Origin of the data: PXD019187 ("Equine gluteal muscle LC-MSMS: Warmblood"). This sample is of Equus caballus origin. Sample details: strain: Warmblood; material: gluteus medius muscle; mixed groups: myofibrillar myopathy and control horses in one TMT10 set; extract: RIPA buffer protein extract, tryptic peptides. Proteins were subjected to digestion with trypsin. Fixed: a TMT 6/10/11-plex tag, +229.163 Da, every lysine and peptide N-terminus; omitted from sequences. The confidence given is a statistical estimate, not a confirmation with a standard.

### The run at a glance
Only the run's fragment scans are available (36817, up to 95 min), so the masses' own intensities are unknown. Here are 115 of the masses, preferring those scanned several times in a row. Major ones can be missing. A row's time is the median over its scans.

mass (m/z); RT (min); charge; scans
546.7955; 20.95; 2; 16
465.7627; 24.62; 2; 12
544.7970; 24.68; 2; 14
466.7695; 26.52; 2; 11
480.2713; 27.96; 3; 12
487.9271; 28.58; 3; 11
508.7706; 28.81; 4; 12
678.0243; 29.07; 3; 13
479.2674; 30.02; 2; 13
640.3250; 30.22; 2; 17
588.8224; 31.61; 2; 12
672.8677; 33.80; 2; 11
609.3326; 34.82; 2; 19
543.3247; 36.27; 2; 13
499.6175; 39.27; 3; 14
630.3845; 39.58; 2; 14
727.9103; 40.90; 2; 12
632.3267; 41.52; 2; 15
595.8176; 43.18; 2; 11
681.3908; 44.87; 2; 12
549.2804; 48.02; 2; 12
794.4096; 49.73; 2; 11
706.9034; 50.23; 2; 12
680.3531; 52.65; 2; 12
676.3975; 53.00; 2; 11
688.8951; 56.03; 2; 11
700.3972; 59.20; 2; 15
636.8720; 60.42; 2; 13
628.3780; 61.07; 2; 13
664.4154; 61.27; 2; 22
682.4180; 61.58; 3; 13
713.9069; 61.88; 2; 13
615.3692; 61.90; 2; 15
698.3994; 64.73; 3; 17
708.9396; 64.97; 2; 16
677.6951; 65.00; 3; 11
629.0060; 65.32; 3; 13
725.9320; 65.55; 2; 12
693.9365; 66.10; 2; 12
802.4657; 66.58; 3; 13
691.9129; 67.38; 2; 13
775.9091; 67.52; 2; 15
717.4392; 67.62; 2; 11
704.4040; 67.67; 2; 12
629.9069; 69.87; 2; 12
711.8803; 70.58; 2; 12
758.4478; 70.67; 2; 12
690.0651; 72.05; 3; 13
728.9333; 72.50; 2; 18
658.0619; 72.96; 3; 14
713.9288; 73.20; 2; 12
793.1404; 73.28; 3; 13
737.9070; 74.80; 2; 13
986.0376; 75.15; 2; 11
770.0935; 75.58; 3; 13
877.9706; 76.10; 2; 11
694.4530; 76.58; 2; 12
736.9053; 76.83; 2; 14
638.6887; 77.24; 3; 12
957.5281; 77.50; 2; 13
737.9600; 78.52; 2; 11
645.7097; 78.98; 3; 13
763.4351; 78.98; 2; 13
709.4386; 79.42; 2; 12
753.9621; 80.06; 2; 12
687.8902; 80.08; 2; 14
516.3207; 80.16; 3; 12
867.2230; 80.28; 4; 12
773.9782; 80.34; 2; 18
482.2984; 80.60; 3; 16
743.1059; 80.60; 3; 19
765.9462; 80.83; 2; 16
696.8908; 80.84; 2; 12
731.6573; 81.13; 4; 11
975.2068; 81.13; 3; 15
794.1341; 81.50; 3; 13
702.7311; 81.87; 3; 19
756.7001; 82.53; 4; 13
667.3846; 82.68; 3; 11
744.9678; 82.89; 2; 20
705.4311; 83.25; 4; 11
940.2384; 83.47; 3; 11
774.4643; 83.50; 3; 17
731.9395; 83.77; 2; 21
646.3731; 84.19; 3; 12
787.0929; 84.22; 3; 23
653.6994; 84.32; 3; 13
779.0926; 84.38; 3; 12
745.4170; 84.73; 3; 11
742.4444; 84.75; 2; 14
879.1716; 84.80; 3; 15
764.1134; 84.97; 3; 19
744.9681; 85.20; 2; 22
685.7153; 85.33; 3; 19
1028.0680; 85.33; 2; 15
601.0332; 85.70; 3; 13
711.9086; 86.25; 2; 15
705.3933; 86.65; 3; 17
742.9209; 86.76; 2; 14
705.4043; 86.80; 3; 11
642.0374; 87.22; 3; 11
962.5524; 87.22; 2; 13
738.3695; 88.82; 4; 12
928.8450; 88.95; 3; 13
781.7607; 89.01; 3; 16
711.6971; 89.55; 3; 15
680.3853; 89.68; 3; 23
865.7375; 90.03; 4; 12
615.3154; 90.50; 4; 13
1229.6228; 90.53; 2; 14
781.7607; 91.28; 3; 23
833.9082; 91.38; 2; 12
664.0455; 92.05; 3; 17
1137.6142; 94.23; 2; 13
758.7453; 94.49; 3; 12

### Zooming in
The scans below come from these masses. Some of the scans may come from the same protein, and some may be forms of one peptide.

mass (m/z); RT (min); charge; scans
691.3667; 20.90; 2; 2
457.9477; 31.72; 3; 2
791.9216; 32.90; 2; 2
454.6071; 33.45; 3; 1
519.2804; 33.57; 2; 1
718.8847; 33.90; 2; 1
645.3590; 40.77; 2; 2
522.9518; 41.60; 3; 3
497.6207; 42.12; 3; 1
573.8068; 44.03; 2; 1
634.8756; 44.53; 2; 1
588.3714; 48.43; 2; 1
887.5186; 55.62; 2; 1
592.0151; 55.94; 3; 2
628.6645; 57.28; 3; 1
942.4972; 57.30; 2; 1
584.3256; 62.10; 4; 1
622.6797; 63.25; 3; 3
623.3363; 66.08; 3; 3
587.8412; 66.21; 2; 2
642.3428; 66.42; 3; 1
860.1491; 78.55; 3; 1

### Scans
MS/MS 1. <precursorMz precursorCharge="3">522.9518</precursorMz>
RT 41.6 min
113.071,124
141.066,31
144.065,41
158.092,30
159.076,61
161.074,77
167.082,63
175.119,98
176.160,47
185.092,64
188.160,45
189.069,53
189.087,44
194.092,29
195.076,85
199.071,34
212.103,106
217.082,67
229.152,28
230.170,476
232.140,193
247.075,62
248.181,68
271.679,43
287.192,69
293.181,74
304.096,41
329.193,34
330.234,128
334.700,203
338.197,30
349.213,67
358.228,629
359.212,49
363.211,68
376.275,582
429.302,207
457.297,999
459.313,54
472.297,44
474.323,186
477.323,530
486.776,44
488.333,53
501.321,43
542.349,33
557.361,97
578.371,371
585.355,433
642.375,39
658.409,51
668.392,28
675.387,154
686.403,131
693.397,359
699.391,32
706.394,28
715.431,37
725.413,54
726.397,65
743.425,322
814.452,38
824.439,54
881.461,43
Ranking:
1) GAVQTGMDTTK, confident, 99%
Fragment matches: {"376.275": "y1", "477.323": "y2", "578.371": "y3", "693.397": "y4", "824.439": "y5", "881.461": "y6", "287.192": "b1", "358.228": "b2", "457.297": "b3", "585.355": "b4", "686.403": "b5", "743.425": "b6", "459.313": "y2-H2O", "675.387": "y4-H2O", "338.197": "y4-H2O^2", "668.392": "b5-H2O", "725.413": "b6-H2O", "726.397": "b6-NH3", "330.234": "a2", "429.302": "a3", "557.361": "a4", "658.409": "a5", "715.431": "a6", "141.066": "internal TG-H2O", "159.076": "internal TG", "161.074": "internal GM-CO", "189.069": "internal GM", "189.087": "internal DT-CO", "199.071": "internal DT-H2O", "217.082": "internal DT", "247.075": "internal MD", "304.096": "internal GMD", "230.170": "whole tag"}

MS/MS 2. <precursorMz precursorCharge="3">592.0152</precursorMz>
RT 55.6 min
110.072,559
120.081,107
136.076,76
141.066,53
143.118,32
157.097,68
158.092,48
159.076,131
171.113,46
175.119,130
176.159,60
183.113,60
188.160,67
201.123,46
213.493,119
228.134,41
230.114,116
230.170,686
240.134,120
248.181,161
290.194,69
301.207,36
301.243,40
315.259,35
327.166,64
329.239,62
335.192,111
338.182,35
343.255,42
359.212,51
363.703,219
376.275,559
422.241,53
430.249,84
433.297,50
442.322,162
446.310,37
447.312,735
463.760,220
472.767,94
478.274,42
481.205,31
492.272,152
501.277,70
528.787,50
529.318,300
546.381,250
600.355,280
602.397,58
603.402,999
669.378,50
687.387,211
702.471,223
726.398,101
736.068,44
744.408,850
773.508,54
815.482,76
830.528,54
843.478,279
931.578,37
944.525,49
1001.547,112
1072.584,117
Ranking:
1) EAVASGVTGAVGVAK, confident, 99%
Fragment matches: {"376.275": "y1", "447.312": "y2", "546.381": "y3", "603.402": "y4", "702.471": "y5", "773.508": "y6", "830.528": "y7", "931.578": "y8", "359.212": "b1", "430.249": "b2", "529.318": "b3", "600.355": "b4", "687.387": "b5", "744.408": "b6", "843.478": "b7", "944.525": "b8", "1001.547": "b9", "1072.584": "b10", "669.378": "b5-H2O", "726.398": "b6-H2O", "815.482": "a7", "141.066": "internal AS-H2O", "143.118": "internal AV-CO", "157.097": "internal GV", "159.076": "internal AS", "171.113": "internal AV", "183.113": "internal VT-H2O", "201.123": "internal VT", "228.134": "internal GAV", "230.114": "internal TGA", "230.170": "whole tag"}

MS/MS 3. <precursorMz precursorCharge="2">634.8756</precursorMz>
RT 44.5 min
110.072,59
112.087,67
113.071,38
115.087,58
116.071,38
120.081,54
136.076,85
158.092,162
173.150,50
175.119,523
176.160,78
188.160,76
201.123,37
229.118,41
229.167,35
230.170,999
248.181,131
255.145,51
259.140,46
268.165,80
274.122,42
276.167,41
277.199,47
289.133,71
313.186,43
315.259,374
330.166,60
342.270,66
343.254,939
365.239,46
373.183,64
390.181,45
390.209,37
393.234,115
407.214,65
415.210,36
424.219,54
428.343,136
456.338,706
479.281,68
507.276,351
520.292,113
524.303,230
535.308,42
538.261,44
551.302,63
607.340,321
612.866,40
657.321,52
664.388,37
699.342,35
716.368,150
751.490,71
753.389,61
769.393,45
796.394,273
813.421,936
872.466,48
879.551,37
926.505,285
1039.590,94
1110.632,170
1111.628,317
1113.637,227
Ranking:
1) LLPPTQNTR, confident, 99%
Fragment matches: {"175.119": "y1", "276.167": "y2", "390.209": "y3", "716.368": "y6", "813.421": "y7", "407.214": "y7^2", "926.505": "y8", "343.254": "b1", "456.338": "b2", "751.490": "b5", "879.551": "b6", "158.092": "y1-NH3", "259.140": "y2-NH3", "373.183": "y3-NH3", "699.342": "y6-NH3", "796.394": "y7-NH3", "315.259": "a1", "428.343": "a2", "424.219": "internal PPTQ", "538.261": "internal PPTQN", "112.087": "immonium R-NH3", "230.170": "whole tag"}

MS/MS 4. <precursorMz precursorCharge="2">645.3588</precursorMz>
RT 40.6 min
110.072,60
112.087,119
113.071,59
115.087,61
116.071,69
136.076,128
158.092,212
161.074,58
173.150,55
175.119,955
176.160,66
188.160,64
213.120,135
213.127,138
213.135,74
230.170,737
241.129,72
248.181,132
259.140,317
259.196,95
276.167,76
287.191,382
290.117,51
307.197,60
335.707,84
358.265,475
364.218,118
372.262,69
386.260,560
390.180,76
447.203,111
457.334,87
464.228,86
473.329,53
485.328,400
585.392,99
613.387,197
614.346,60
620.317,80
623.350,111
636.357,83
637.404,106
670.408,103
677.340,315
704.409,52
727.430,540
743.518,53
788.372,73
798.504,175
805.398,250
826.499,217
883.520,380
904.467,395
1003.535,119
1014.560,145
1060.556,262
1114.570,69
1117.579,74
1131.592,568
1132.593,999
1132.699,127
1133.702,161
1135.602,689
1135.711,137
Ranking:
1) GVVQGGVGMTR, confident, 99%
Fragment matches: {"175.119": "y1", "276.167": "y2", "464.228": "y4", "620.317": "y6", "677.340": "y7", "805.398": "y8", "904.467": "y9", "1003.535": "y10", "287.191": "b1", "386.260": "b2", "485.328": "b3", "613.387": "b4", "670.408": "b5", "727.430": "b6", "826.499": "b7", "883.520": "b8", "1014.560": "b9", "158.092": "y1-NH3", "259.140": "y2-NH3", "390.180": "y3-NH3", "447.203": "y4-NH3", "788.372": "y8-NH3", "259.196": "a1", "358.265": "a2", "457.334": "a3", "585.392": "a4", "798.504": "a7", "636.357": "p-H2O^2", "290.117": "internal GMT", "112.087": "immonium R-NH3", "230.170": "whole tag"}

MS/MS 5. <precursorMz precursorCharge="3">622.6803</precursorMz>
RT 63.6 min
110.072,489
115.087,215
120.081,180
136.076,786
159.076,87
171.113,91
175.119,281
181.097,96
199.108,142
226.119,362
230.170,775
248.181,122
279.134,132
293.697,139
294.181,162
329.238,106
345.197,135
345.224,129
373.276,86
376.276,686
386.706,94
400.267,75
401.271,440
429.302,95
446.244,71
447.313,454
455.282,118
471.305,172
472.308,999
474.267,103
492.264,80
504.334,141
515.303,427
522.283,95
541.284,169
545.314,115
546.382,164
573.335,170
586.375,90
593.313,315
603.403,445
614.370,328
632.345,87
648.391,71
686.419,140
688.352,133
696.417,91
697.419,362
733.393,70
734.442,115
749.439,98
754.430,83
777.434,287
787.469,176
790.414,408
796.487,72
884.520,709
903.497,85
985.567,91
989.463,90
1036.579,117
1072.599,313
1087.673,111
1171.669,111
Ranking:
1) DTVSTGLTGAMGVAK, confident, 99%
Fragment matches: {"376.276": "y1", "447.313": "y2", "546.382": "y3", "603.403": "y4", "734.442": "y5", "474.267": "y13^3", "345.197": "b1", "446.244": "b2", "545.314": "b3", "632.345": "b4", "733.393": "b5", "790.414": "b6", "903.497": "b7", "429.302": "y2-H2O", "586.375": "y4-NH3", "230.170": "whole tag"}
Likely also present: LGDVYVNDAFGTAHR [z=3] - y1 175.119, b3 515.303, y5 541.284, b4 614.370, y6 688.352, b5 777.434

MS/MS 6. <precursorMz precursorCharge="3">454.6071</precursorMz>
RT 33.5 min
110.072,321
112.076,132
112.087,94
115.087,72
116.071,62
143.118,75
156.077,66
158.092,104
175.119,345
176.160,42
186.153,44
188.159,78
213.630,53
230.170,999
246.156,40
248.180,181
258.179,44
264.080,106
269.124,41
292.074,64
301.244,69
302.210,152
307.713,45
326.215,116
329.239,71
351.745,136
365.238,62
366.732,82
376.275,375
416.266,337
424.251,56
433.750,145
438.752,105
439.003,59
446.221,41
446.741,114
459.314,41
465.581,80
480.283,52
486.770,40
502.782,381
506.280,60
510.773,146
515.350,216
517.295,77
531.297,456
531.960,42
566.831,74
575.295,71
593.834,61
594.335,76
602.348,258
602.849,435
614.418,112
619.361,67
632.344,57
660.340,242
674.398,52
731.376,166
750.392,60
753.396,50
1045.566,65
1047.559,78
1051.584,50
Ranking:
1) VSDEAVRK, confident, 99%
Fragment matches: {"376.275": "y1", "351.745": "y4^2", "517.295": "y7^2", "329.239": "b1", "416.266": "b2", "531.297": "b3", "660.340": "b4", "731.376": "b5", "515.350": "y2-NH3", "258.179": "y2-NH3^2", "614.418": "y3-NH3", "307.713": "y3-NH3^2", "301.244": "a1", "632.344": "a4", "112.087": "immonium R-NH3", "230.170": "whole tag"}

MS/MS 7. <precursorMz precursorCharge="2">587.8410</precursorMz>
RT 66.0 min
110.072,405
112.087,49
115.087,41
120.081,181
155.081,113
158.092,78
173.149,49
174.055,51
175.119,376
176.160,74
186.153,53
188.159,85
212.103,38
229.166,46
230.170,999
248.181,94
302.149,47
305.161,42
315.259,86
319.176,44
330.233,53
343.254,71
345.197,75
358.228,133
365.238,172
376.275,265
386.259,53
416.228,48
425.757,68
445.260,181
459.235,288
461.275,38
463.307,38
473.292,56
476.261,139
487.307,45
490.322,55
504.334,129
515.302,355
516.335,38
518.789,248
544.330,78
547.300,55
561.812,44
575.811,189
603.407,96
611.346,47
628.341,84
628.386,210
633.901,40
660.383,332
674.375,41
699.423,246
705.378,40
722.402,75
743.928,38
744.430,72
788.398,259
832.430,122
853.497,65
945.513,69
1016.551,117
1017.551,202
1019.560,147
Ranking:
1) LGDLAPGFR, confident, 99%
Fragment matches: {"175.119": "y1", "476.261": "y4", "547.300": "y5", "660.383": "y6", "832.430": "y8", "343.254": "b1", "515.302": "b3", "628.386": "b4", "699.423": "b5", "853.497": "b7", "158.092": "y1-NH3", "305.161": "y2-NH3", "459.235": "y4-NH3", "315.259": "a1", "487.307": "a3", "302.149": "internal PGF", "112.087": "immonium R-NH3", "120.081": "immonium F", "230.170": "whole tag"}

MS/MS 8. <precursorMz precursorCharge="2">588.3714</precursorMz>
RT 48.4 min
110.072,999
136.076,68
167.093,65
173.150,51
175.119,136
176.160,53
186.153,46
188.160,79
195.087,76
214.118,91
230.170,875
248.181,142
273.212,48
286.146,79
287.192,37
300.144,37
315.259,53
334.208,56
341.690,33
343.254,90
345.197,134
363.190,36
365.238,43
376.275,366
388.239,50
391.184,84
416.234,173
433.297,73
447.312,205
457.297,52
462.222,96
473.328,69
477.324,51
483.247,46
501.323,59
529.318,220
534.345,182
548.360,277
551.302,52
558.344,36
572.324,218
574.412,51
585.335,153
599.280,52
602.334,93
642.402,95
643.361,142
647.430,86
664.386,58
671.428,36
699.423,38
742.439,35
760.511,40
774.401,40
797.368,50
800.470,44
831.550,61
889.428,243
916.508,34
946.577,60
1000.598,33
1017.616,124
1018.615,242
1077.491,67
Ranking:
1) DALIGTK, confident, 99%
Fragment matches: {"376.275": "y1", "477.324": "y2", "534.345": "y3", "647.430": "y4", "760.511": "y5", "831.550": "y6", "345.197": "b1", "416.234": "b2", "529.318": "b3", "642.402": "b4", "699.423": "b5", "800.470": "b6", "388.239": "a2", "501.323": "a3", "671.428": "a5", "230.170": "whole tag"}

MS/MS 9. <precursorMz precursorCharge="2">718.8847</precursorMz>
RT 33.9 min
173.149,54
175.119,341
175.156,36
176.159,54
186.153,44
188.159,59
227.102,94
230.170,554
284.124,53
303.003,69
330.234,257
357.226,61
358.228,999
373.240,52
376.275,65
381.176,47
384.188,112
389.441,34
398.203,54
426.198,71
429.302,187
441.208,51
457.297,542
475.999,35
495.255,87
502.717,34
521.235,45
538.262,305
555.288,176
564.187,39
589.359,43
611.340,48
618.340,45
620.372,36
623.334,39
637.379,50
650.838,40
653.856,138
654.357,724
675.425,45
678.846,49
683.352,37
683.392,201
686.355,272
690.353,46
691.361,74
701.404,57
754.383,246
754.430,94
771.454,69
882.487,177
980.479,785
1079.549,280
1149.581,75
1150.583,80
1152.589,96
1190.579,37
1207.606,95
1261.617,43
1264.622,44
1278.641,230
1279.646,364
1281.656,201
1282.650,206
Ranking:
1) QVPEAQPGPER, confident, 99%
Fragment matches: {"175.119": "y1", "555.288": "y5", "683.352": "y6", "754.383": "y7", "980.479": "y9", "1079.549": "y10", "358.228": "b1", "457.297": "b2", "683.392": "b4", "754.430": "b5", "882.487": "b6", "384.188": "y3-NH3", "441.208": "y4-NH3", "538.262": "y5-NH3", "330.234": "a1", "429.302": "a2", "227.102": "internal PE", "284.124": "internal GPE", "381.176": "internal PGPE", "426.198": "internal PEAQ", "230.170": "whole tag"}

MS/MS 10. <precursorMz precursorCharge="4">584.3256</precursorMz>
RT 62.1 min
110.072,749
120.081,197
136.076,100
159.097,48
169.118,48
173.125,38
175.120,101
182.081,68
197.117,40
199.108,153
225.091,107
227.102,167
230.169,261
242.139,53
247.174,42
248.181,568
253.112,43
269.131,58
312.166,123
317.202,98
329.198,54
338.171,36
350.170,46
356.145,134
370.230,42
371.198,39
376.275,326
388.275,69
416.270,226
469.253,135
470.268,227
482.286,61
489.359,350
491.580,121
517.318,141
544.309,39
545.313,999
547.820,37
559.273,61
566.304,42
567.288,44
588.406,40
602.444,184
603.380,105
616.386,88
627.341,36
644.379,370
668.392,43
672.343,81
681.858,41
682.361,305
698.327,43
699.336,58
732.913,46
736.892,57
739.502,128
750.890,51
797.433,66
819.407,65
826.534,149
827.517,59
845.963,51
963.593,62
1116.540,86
Ranking:
1) SVEVPEELQMHSHLLK, confident, 99%
Fragment matches: {"376.275": "y1", "489.359": "y2", "602.444": "y3", "739.502": "y4", "247.174": "y4^3", "826.534": "y5", "963.593": "y6", "547.820": "y7^2", "668.392": "y9^2", "732.913": "y10^2", "797.433": "y11^2", "845.963": "y12^2", "317.202": "b1", "416.270": "b2", "545.313": "b3", "644.379": "b4", "388.275": "a2", "517.318": "a3", "616.386": "a4", "199.108": "internal PE-CO", "227.102": "internal PE", "356.145": "internal PEE", "371.198": "internal ELQ", "110.072": "immonium H", "230.169": "whole tag"}

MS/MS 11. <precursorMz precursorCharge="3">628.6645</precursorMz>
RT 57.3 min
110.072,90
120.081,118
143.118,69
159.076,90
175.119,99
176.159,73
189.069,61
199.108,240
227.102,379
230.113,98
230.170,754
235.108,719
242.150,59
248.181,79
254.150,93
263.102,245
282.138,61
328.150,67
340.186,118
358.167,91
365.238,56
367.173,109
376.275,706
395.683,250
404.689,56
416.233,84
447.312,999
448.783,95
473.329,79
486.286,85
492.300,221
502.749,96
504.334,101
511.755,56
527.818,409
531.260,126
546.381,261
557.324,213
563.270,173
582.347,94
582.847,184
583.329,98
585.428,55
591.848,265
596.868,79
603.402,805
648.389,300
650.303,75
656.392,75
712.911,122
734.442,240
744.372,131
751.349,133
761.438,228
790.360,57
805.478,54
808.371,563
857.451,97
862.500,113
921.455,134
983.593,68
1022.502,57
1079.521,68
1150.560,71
Ranking:
1) DAM[Oxidation]STGLTGAMGVAK, confident, 99%
Fragment matches: {"376.275": "y1", "447.312": "y2", "546.381": "y3", "603.402": "y4", "734.442": "y5", "805.478": "y6", "862.500": "y7", "416.233": "b2", "563.270": "b3", "650.303": "b4", "751.349": "b5", "808.371": "b6", "921.455": "b7", "1022.502": "b8", "1079.521": "b9", "1150.560": "b10", "744.372": "b6-CH4SO", "790.360": "b6-H2O", "857.451": "b7-CH4SO", "230.113": "internal TGA", "230.170": "whole tag"}

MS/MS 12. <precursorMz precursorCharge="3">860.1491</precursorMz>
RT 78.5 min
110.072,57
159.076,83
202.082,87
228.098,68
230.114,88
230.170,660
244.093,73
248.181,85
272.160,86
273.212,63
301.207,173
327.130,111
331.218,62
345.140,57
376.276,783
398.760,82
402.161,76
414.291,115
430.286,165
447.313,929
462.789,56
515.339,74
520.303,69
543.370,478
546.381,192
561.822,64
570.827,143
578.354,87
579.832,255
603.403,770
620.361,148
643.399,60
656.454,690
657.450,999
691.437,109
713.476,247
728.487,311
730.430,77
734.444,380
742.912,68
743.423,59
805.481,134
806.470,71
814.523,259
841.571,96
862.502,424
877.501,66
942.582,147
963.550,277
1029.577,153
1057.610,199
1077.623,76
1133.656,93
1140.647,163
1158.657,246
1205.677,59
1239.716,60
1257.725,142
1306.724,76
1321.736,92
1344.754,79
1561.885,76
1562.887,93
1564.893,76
Compared with scan 5, the neutral mass is about 712.41 Da heavier. Recurring here: scan 5's y1, y2, y3, y4 and y5. Moved by the same mass: that scan's b1 to 1057.610 (b8 here), b2 to 1158.657 (b9 here), b3 to 1257.725 (b10 here), b4 to 1344.754 (b11 here).
Ranking:
1) TVLIGTQDTVSTGLTGAMGVAK, confident, 99%
Fragment matches: {"376.276": "y1", "447.313": "y2", "546.381": "y3", "603.403": "y4", "734.444": "y5", "805.481": "y6", "862.502": "y7", "963.550": "y8", "1133.656": "y10", "1321.736": "y12", "331.218": "b1", "430.286": "b2", "543.370": "b3", "656.454": "b4", "713.476": "b5", "814.523": "b6", "942.582": "b7", "1057.610": "b8", "1158.657": "b9", "1257.725": "b10", "1344.754": "b11", "1140.647": "b9-H2O", "1239.716": "b10-H2O", "159.076": "internal GT", "230.114": "internal TQ", "244.093": "internal QD", "272.160": "internal IGT", "327.130": "internal TQD-H2O", "345.140": "internal TQD", "402.161": "internal GTQD", "230.170": "whole tag"}

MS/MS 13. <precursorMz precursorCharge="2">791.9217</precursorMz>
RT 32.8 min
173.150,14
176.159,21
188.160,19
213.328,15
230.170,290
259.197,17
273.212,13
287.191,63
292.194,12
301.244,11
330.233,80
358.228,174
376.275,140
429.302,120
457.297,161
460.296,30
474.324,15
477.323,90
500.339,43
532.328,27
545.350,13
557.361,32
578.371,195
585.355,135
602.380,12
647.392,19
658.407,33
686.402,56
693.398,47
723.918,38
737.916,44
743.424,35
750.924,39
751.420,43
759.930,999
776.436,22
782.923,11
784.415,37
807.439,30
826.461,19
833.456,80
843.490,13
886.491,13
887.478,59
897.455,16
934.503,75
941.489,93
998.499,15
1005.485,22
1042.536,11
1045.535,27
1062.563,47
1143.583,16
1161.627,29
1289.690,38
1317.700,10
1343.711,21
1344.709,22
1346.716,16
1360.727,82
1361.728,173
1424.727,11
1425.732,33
Relative to scan 1, the neutral mass is about 16.00 Da heavier. The peaks in common include that scan's b3, b4, b5, b6, y1, y2, y3 and y4. Shifted by that mass: that scan's y6 to 897.455.
Ranking:
1) GAVQTGM[Oxidation]DTTK, confident, 99%
Fragment matches: {"376.275": "y1", "477.323": "y2", "578.371": "y3", "693.398": "y4", "897.455": "y6", "998.499": "y7", "287.191": "b1", "358.228": "b2", "457.297": "b3", "585.355": "b4", "686.402": "b5", "743.424": "b6", "1005.485": "b8", "460.296": "y2-NH3", "776.436": "y5-CH4SO", "833.456": "y6-CH4SO", "934.503": "y7-CH4SO", "1062.563": "y8-CH4SO", "1161.627": "y9-CH4SO", "826.461": "b7-CH4SO", "941.489": "b8-CH4SO", "1042.536": "b9-CH4SO", "1143.583": "b10-CH4SO", "259.197": "a1", "330.233": "a2", "429.302": "a3", "557.361": "a4", "658.407": "a5", "759.930": "p-CH4SO^2", "782.923": "p-H2O^2", "230.170": "whole tag"}

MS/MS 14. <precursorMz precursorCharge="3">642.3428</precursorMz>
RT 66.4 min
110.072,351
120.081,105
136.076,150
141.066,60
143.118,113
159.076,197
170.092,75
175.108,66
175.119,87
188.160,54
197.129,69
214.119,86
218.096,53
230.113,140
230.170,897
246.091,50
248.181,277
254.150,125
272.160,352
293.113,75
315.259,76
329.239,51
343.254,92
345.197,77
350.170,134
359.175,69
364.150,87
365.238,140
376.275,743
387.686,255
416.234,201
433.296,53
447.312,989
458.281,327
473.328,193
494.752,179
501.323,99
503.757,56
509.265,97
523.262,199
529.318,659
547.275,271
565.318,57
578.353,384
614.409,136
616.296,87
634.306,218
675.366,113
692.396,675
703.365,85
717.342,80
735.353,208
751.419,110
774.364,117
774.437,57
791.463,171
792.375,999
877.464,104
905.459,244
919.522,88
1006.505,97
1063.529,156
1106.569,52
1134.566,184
Ranking:
1) DAMSTGLTGAVNMAK, confident, 99%
Fragment matches: {"376.275": "y1", "447.312": "y2", "578.353": "y3", "692.396": "y4", "791.463": "y5", "919.522": "y7", "345.197": "b1", "416.234": "b2", "547.275": "b3", "634.306": "b4", "735.353": "b5", "792.375": "b6", "905.459": "b7", "1006.505": "b8", "1063.529": "b9", "1134.566": "b10", "675.366": "y4-NH3", "774.437": "y5-NH3", "616.296": "b4-H2O", "717.342": "b5-H2O", "774.364": "b6-H2O", "877.464": "a7", "1106.569": "a10", "141.066": "internal TG-H2O", "159.076": "internal TG", "214.119": "internal VN", "218.096": "internal NM-CO", "230.113": "internal TGA", "246.091": "internal NM", "254.150": "internal TGL-H2O", "272.160": "internal TGL", "230.170": "whole tag"}

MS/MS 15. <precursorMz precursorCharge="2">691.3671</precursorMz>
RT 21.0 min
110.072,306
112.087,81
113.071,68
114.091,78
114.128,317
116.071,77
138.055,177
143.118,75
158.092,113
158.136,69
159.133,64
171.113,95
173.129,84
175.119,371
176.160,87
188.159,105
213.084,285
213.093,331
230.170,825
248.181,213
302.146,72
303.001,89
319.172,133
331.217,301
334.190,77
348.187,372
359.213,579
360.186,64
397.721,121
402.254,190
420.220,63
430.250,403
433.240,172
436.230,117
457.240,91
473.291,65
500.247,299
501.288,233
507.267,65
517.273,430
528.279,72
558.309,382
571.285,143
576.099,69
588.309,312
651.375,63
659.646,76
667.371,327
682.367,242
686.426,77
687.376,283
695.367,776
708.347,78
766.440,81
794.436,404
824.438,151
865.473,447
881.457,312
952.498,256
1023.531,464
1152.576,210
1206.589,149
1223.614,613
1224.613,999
Ranking:
1) EAAGHVAPTGSR, confident, 99%
Fragment matches: {"175.119": "y1", "319.172": "y3", "420.220": "y4", "517.273": "y5", "588.309": "y6", "687.376": "y7", "824.438": "y8", "881.457": "y9", "952.498": "y10", "1023.531": "y11", "359.213": "b1", "430.250": "b2", "501.288": "b3", "558.309": "b4", "695.367": "b5", "794.436": "b6", "397.721": "b6^2", "865.473": "b7", "433.240": "b7^2", "158.092": "y1-NH3", "302.146": "y3-NH3", "500.247": "y5-NH3", "571.285": "y6-NH3", "331.217": "a1", "402.254": "a2", "473.291": "a3", "667.371": "a5", "766.440": "a6", "682.367": "p-H2O^2", "143.118": "internal VA-CO", "171.113": "internal VA", "110.072": "immonium H", "112.087": "immonium R-NH3", "230.170": "whole tag"}

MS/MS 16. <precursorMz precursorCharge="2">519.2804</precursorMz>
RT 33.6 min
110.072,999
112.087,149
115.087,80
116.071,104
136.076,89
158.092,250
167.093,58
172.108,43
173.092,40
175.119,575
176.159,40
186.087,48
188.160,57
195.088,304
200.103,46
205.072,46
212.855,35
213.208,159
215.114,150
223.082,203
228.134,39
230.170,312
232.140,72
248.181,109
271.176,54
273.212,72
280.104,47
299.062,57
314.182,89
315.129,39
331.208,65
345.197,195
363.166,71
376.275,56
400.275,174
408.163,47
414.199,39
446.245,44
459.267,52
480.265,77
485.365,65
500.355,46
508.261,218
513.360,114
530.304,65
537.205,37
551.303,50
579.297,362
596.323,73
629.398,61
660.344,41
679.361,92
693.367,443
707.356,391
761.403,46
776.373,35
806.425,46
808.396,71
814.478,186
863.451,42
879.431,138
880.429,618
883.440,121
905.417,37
Ranking:
1) DYAQVGR, confident, 99%
Fragment matches: {"175.119": "y1", "232.140": "y2", "331.208": "y3", "459.267": "y4", "530.304": "y5", "693.367": "y6", "345.197": "b1", "508.261": "b2", "579.297": "b3", "707.356": "b4", "806.425": "b5", "863.451": "b6", "158.092": "y1-NH3", "215.114": "y2-NH3", "314.182": "y3-NH3", "480.265": "a2", "551.303": "a3", "679.361": "a4", "363.166": "internal YAQ", "112.087": "immonium R-NH3", "136.076": "immonium Y", "230.170": "whole tag"}

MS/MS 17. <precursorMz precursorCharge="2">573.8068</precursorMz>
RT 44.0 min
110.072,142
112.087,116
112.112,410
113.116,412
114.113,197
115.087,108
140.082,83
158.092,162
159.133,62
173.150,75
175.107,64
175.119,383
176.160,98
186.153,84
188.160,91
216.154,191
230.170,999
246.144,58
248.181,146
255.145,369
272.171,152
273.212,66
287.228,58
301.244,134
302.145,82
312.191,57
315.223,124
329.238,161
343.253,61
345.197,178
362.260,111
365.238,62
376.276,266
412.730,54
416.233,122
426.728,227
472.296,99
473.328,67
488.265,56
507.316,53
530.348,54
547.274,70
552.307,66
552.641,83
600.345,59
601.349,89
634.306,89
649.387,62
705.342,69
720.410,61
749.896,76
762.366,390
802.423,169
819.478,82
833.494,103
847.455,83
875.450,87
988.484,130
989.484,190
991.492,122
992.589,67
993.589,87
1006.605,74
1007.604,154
Ranking:
1) DAMSAGLPR, confident, 99%
Fragment matches: {"175.119": "y1", "272.171": "y2", "600.345": "y6", "802.423": "y8", "345.197": "b1", "416.233": "b2", "547.274": "b3", "634.306": "b4", "705.342": "b5", "762.366": "b6", "875.450": "b7", "158.092": "y1-NH3", "255.145": "y2-NH3", "847.455": "a7", "112.087": "immonium R-NH3", "230.170": "whole tag"}

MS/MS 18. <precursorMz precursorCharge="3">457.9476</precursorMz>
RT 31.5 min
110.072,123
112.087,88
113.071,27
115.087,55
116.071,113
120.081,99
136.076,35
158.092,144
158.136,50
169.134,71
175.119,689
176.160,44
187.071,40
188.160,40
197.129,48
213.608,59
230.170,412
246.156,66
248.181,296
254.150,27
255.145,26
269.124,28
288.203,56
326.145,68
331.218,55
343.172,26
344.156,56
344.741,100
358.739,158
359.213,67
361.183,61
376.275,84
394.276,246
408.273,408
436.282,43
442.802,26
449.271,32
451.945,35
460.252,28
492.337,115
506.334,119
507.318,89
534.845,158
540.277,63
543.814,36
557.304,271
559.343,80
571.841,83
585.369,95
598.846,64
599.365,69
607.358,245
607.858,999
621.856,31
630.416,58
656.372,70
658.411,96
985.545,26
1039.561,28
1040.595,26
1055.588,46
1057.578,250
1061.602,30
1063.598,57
Ranking:
1) EKVPVGER, confident, 99%
Fragment matches: {"175.119": "y1", "361.183": "y3", "460.252": "y4", "557.304": "y5", "656.372": "y6", "507.318": "y7^2", "359.213": "b1", "358.739": "b2^2", "408.273": "b3^2", "506.334": "b5^2", "534.845": "b6^2", "599.365": "b7^2", "158.092": "y1-NH3", "343.172": "y3-H2O", "344.156": "y3-NH3", "540.277": "y5-NH3", "331.218": "a1", "451.945": "p-H2O^3", "254.150": "internal PVG", "112.087": "immonium R-NH3", "230.170": "whole tag"}

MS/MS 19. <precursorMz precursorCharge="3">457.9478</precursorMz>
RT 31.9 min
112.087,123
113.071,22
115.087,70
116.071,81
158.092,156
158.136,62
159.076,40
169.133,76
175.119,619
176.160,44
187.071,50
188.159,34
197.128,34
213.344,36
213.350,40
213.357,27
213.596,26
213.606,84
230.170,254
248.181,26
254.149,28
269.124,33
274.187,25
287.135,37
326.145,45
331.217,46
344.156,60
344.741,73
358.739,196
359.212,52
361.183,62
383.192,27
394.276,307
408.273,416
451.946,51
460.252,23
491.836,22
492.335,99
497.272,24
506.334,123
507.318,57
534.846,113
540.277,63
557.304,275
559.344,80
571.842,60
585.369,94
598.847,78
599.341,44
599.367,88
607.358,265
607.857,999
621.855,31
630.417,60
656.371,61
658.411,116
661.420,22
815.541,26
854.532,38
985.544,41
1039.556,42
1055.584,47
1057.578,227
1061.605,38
Same precursor as scan 18 and at about the same time. Recurring here: that scan's b6^2, b7^2, y1, y3, y4, y5, y6 and y7^2.
Ranking:
1) EKVPVGER, confident, 99%
Fragment matches: {"175.119": "y1", "361.183": "y3", "460.252": "y4", "557.304": "y5", "656.371": "y6", "507.318": "y7^2", "359.212": "b1", "358.739": "b2^2", "815.541": "b3", "408.273": "b3^2", "506.334": "b5^2", "534.846": "b6^2", "599.367": "b7^2", "158.092": "y1-NH3", "287.135": "y2-NH3", "344.156": "y3-NH3", "540.277": "y5-NH3", "331.217": "a1", "451.946": "p-H2O^3", "254.149": "internal PVG", "383.192": "internal PVGE", "112.087": "immonium R-NH3", "230.170": "whole tag"}

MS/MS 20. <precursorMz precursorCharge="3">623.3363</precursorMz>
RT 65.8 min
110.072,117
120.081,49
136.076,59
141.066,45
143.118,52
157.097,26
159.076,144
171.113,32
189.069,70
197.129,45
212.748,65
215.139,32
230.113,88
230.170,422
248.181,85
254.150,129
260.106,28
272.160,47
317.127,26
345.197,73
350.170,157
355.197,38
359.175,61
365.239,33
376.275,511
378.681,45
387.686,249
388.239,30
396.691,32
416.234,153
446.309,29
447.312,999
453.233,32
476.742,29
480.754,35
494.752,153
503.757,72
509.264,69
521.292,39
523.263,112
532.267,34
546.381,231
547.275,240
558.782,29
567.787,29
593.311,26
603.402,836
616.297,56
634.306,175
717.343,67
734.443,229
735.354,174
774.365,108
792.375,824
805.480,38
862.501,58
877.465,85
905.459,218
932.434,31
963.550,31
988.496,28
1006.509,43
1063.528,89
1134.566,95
Against scan 11, this peptide measures about 15.98 Da lighter. Shared peaks include scan 11's b2, y1, y2, y3, y4, y5, y6 and y7. Shifted by that mass: scan 11's b3 to 547.275, b4 to 634.306, b5 to 735.354, b6 to 792.375, b7 to 905.459.
Ranking:
1) DAMSTGLTGAMGVAK, confident, 99%
Fragment matches: {"376.275": "y1", "447.312": "y2", "546.381": "y3", "603.402": "y4", "734.443": "y5", "805.480": "y6", "862.501": "y7", "963.550": "y8", "345.197": "b1", "416.234": "b2", "547.275": "b3", "634.306": "b4", "735.354": "b5", "792.375": "b6", "905.459": "b7", "1006.509": "b8", "1063.528": "b9", "1134.566": "b10", "616.297": "b4-H2O", "717.343": "b5-H2O", "774.365": "b6-H2O", "988.496": "b8-H2O", "388.239": "a2", "877.465": "a7", "141.066": "internal TG-H2O", "143.118": "internal GL-CO", "157.097": "internal GV", "159.076": "internal TG", "171.113": "internal GL", "189.069": "internal MG", "197.129": "internal LT-H2O", "215.139": "internal LT", "230.113": "internal TGA", "254.150": "internal TGL-H2O", "260.106": "internal GAM", "272.160": "internal TGL", "317.127": "internal GAMG", "359.175": "internal AMGV", "230.170": "whole tag"}

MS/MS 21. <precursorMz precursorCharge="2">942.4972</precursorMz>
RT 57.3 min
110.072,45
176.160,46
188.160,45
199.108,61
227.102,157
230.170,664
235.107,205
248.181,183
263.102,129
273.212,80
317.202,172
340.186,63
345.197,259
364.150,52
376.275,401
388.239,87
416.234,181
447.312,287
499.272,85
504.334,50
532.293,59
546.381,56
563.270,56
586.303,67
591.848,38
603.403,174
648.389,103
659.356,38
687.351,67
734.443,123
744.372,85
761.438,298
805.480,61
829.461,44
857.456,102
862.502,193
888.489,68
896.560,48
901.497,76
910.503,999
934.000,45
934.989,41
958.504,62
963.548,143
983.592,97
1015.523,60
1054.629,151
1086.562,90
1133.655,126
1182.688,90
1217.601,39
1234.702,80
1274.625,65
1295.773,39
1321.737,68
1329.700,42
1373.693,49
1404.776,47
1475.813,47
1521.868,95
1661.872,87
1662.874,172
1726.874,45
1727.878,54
Same neutral mass as scan 11, at another charge and at about the same time. Recurring here: that scan's b3, y1, y2, y3, y4, y5, y6 and y7.
Ranking:
1) DAM[Oxidation]STGLTGAMGVAK, confident, 99%
Fragment matches: {"376.275": "y1", "447.312": "y2", "546.381": "y3", "603.403": "y4", "734.443": "y5", "805.480": "y6", "862.502": "y7", "963.548": "y8", "1133.655": "y10", "1234.702": "y11", "1321.737": "y12", "345.197": "b1", "416.234": "b2", "563.270": "b3", "1404.776": "y13-CH4SO", "1475.813": "y14-CH4SO", "499.272": "b3-CH4SO", "586.303": "b4-CH4SO", "687.351": "b5-CH4SO", "744.372": "b6-CH4SO", "857.456": "b7-CH4SO", "958.504": "b8-CH4SO", "1015.523": "b9-CH4SO", "1086.562": "b10-CH4SO", "1217.601": "b11-CH4SO", "1274.625": "b12-CH4SO", "1373.693": "b13-CH4SO", "317.202": "a1", "388.239": "a2", "910.503": "p-CH4SO^2", "230.170": "whole tag"}

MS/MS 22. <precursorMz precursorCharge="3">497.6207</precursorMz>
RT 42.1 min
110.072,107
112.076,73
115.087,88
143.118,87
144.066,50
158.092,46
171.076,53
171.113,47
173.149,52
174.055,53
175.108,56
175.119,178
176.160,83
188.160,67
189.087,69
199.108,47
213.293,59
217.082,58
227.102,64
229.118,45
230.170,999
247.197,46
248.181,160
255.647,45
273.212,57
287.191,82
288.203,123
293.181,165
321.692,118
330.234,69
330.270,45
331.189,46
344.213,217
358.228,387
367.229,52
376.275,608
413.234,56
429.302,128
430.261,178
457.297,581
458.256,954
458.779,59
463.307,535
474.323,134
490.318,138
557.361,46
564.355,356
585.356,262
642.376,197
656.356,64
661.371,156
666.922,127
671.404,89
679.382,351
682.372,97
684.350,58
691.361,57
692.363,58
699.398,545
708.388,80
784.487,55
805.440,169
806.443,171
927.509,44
Ranking:
1) GAVQGGLDTSK, confident, 99%
Fragment matches: {"376.275": "y1", "463.307": "y2", "564.355": "y3", "679.382": "y4", "287.191": "b1", "358.228": "b2", "457.297": "b3", "585.356": "b4", "642.376": "b5", "699.398": "b6", "927.509": "b8", "661.371": "y4-H2O", "331.189": "y4-H2O^2", "682.372": "b6-NH3", "330.234": "a2", "429.302": "a3", "557.361": "a4", "671.404": "a6", "143.118": "internal AV-CO", "171.076": "internal TS-H2O", "171.113": "internal AV", "189.087": "internal TS", "217.082": "internal DT", "229.118": "internal LD", "230.170": "whole tag"}

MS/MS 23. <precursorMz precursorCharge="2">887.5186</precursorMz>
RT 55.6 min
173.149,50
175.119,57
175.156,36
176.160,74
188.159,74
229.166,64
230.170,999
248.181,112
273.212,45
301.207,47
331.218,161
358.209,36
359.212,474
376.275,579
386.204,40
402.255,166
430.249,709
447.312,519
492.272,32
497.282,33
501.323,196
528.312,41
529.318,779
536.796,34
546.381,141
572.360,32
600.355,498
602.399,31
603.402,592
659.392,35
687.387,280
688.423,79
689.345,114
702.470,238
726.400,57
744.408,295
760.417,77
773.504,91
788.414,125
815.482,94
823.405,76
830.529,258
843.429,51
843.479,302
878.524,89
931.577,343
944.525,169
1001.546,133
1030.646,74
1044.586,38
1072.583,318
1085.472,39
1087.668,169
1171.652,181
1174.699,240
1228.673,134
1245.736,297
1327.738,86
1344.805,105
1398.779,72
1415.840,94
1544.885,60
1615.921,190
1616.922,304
Same neutral mass as scan 2, in a different charge state and at about the same time. Recurring here: that scan's y1, y2, y3, y4, y5, y6, y7 and y8.
Ranking:
1) EAVASGVTGAVGVAK, confident, 99%
Fragment matches: {"376.275": "y1", "447.312": "y2", "546.381": "y3", "603.402": "y4", "702.470": "y5", "773.504": "y6", "830.529": "y7", "931.577": "y8", "1030.646": "y9", "1087.668": "y10", "1174.699": "y11", "1245.736": "y12", "1344.805": "y13", "1415.840": "y14", "359.212": "b1", "430.249": "b2", "529.318": "b3", "600.355": "b4", "687.387": "b5", "744.408": "b6", "843.479": "b7", "944.525": "b8", "1001.546": "b9", "1072.583": "b10", "1171.652": "b11", "1228.673": "b12", "1327.738": "b13", "1398.779": "b14", "726.400": "b6-H2O", "331.218": "a1", "402.255": "a2", "501.323": "a3", "572.360": "a4", "659.392": "a5", "815.482": "a7", "1044.586": "a10", "878.524": "p-H2O^2", "230.170": "whole tag"}

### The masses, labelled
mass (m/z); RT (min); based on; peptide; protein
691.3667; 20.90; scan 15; EAAGHVAPTGSR; PLIN4
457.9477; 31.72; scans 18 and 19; EKVPVGER; Haptoglobin (F6XWM5)
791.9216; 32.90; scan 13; GAVQTGM[Oxidation]DTTK; PLIN4
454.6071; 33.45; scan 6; VSDEAVRK; PPM1B
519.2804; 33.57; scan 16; DYAQVGR; Haptoglobin (F6XWM5)
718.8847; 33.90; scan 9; QVPEAQPGPER; PLIN4
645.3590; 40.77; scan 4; GVVQGGVGMTR; PLIN4
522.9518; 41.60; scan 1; GAVQTGMDTTK; PLIN4
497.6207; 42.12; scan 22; GAVQGGLDTSK; PLIN4
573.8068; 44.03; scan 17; DAMSAGLPR; PLIN4
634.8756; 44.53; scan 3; LLPPTQNTR; COL6A1
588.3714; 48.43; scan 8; DALIGTK; PLIN4
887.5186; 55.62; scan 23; EAVASGVTGAVGVAK; PLIN4
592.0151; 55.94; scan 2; EAVASGVTGAVGVAK; PLIN4
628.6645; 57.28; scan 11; DAM[Oxidation]STGLTGAMGVAK; PLIN4
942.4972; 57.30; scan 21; DAM[Oxidation]STGLTGAMGVAK; PLIN4
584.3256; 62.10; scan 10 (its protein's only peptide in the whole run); SVEVPEELQMHSHLLK; DHTKD1 (rests on one peptide)
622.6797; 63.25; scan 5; DTVSTGLTGAMGVAK; PLIN4
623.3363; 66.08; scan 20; DAMSTGLTGAMGVAK; PLIN4
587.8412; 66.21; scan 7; LGDLAPGFR; PLIN4
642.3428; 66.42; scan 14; DAMSTGLTGAVNMAK; PLIN4
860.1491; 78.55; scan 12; TVLIGTQDTVSTGLTGAMGVAK; PLIN4

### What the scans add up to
- Scans 1, 2, 4, 5, 7, 8, 9, 11, 12, 13, 14, 15, 17, 20, 21, 22 and 23: 13 peptides of Perilipin-4 (PLIN4, A0A3Q2LFC7). These scans cover residues 118-128, 136-150, 169-183, 235-249, 349-359, 400-414, 591-612, 1042-1068, 1164-1175, 1227-1235 and 1272-1282 of its 1405 residues.
- Scans 16, 18 and 19: 2 peptides of Haptoglobin (LOC100067869, F6XWM5). These scans cover residues 214-221 and 231-237 of its 366 residues.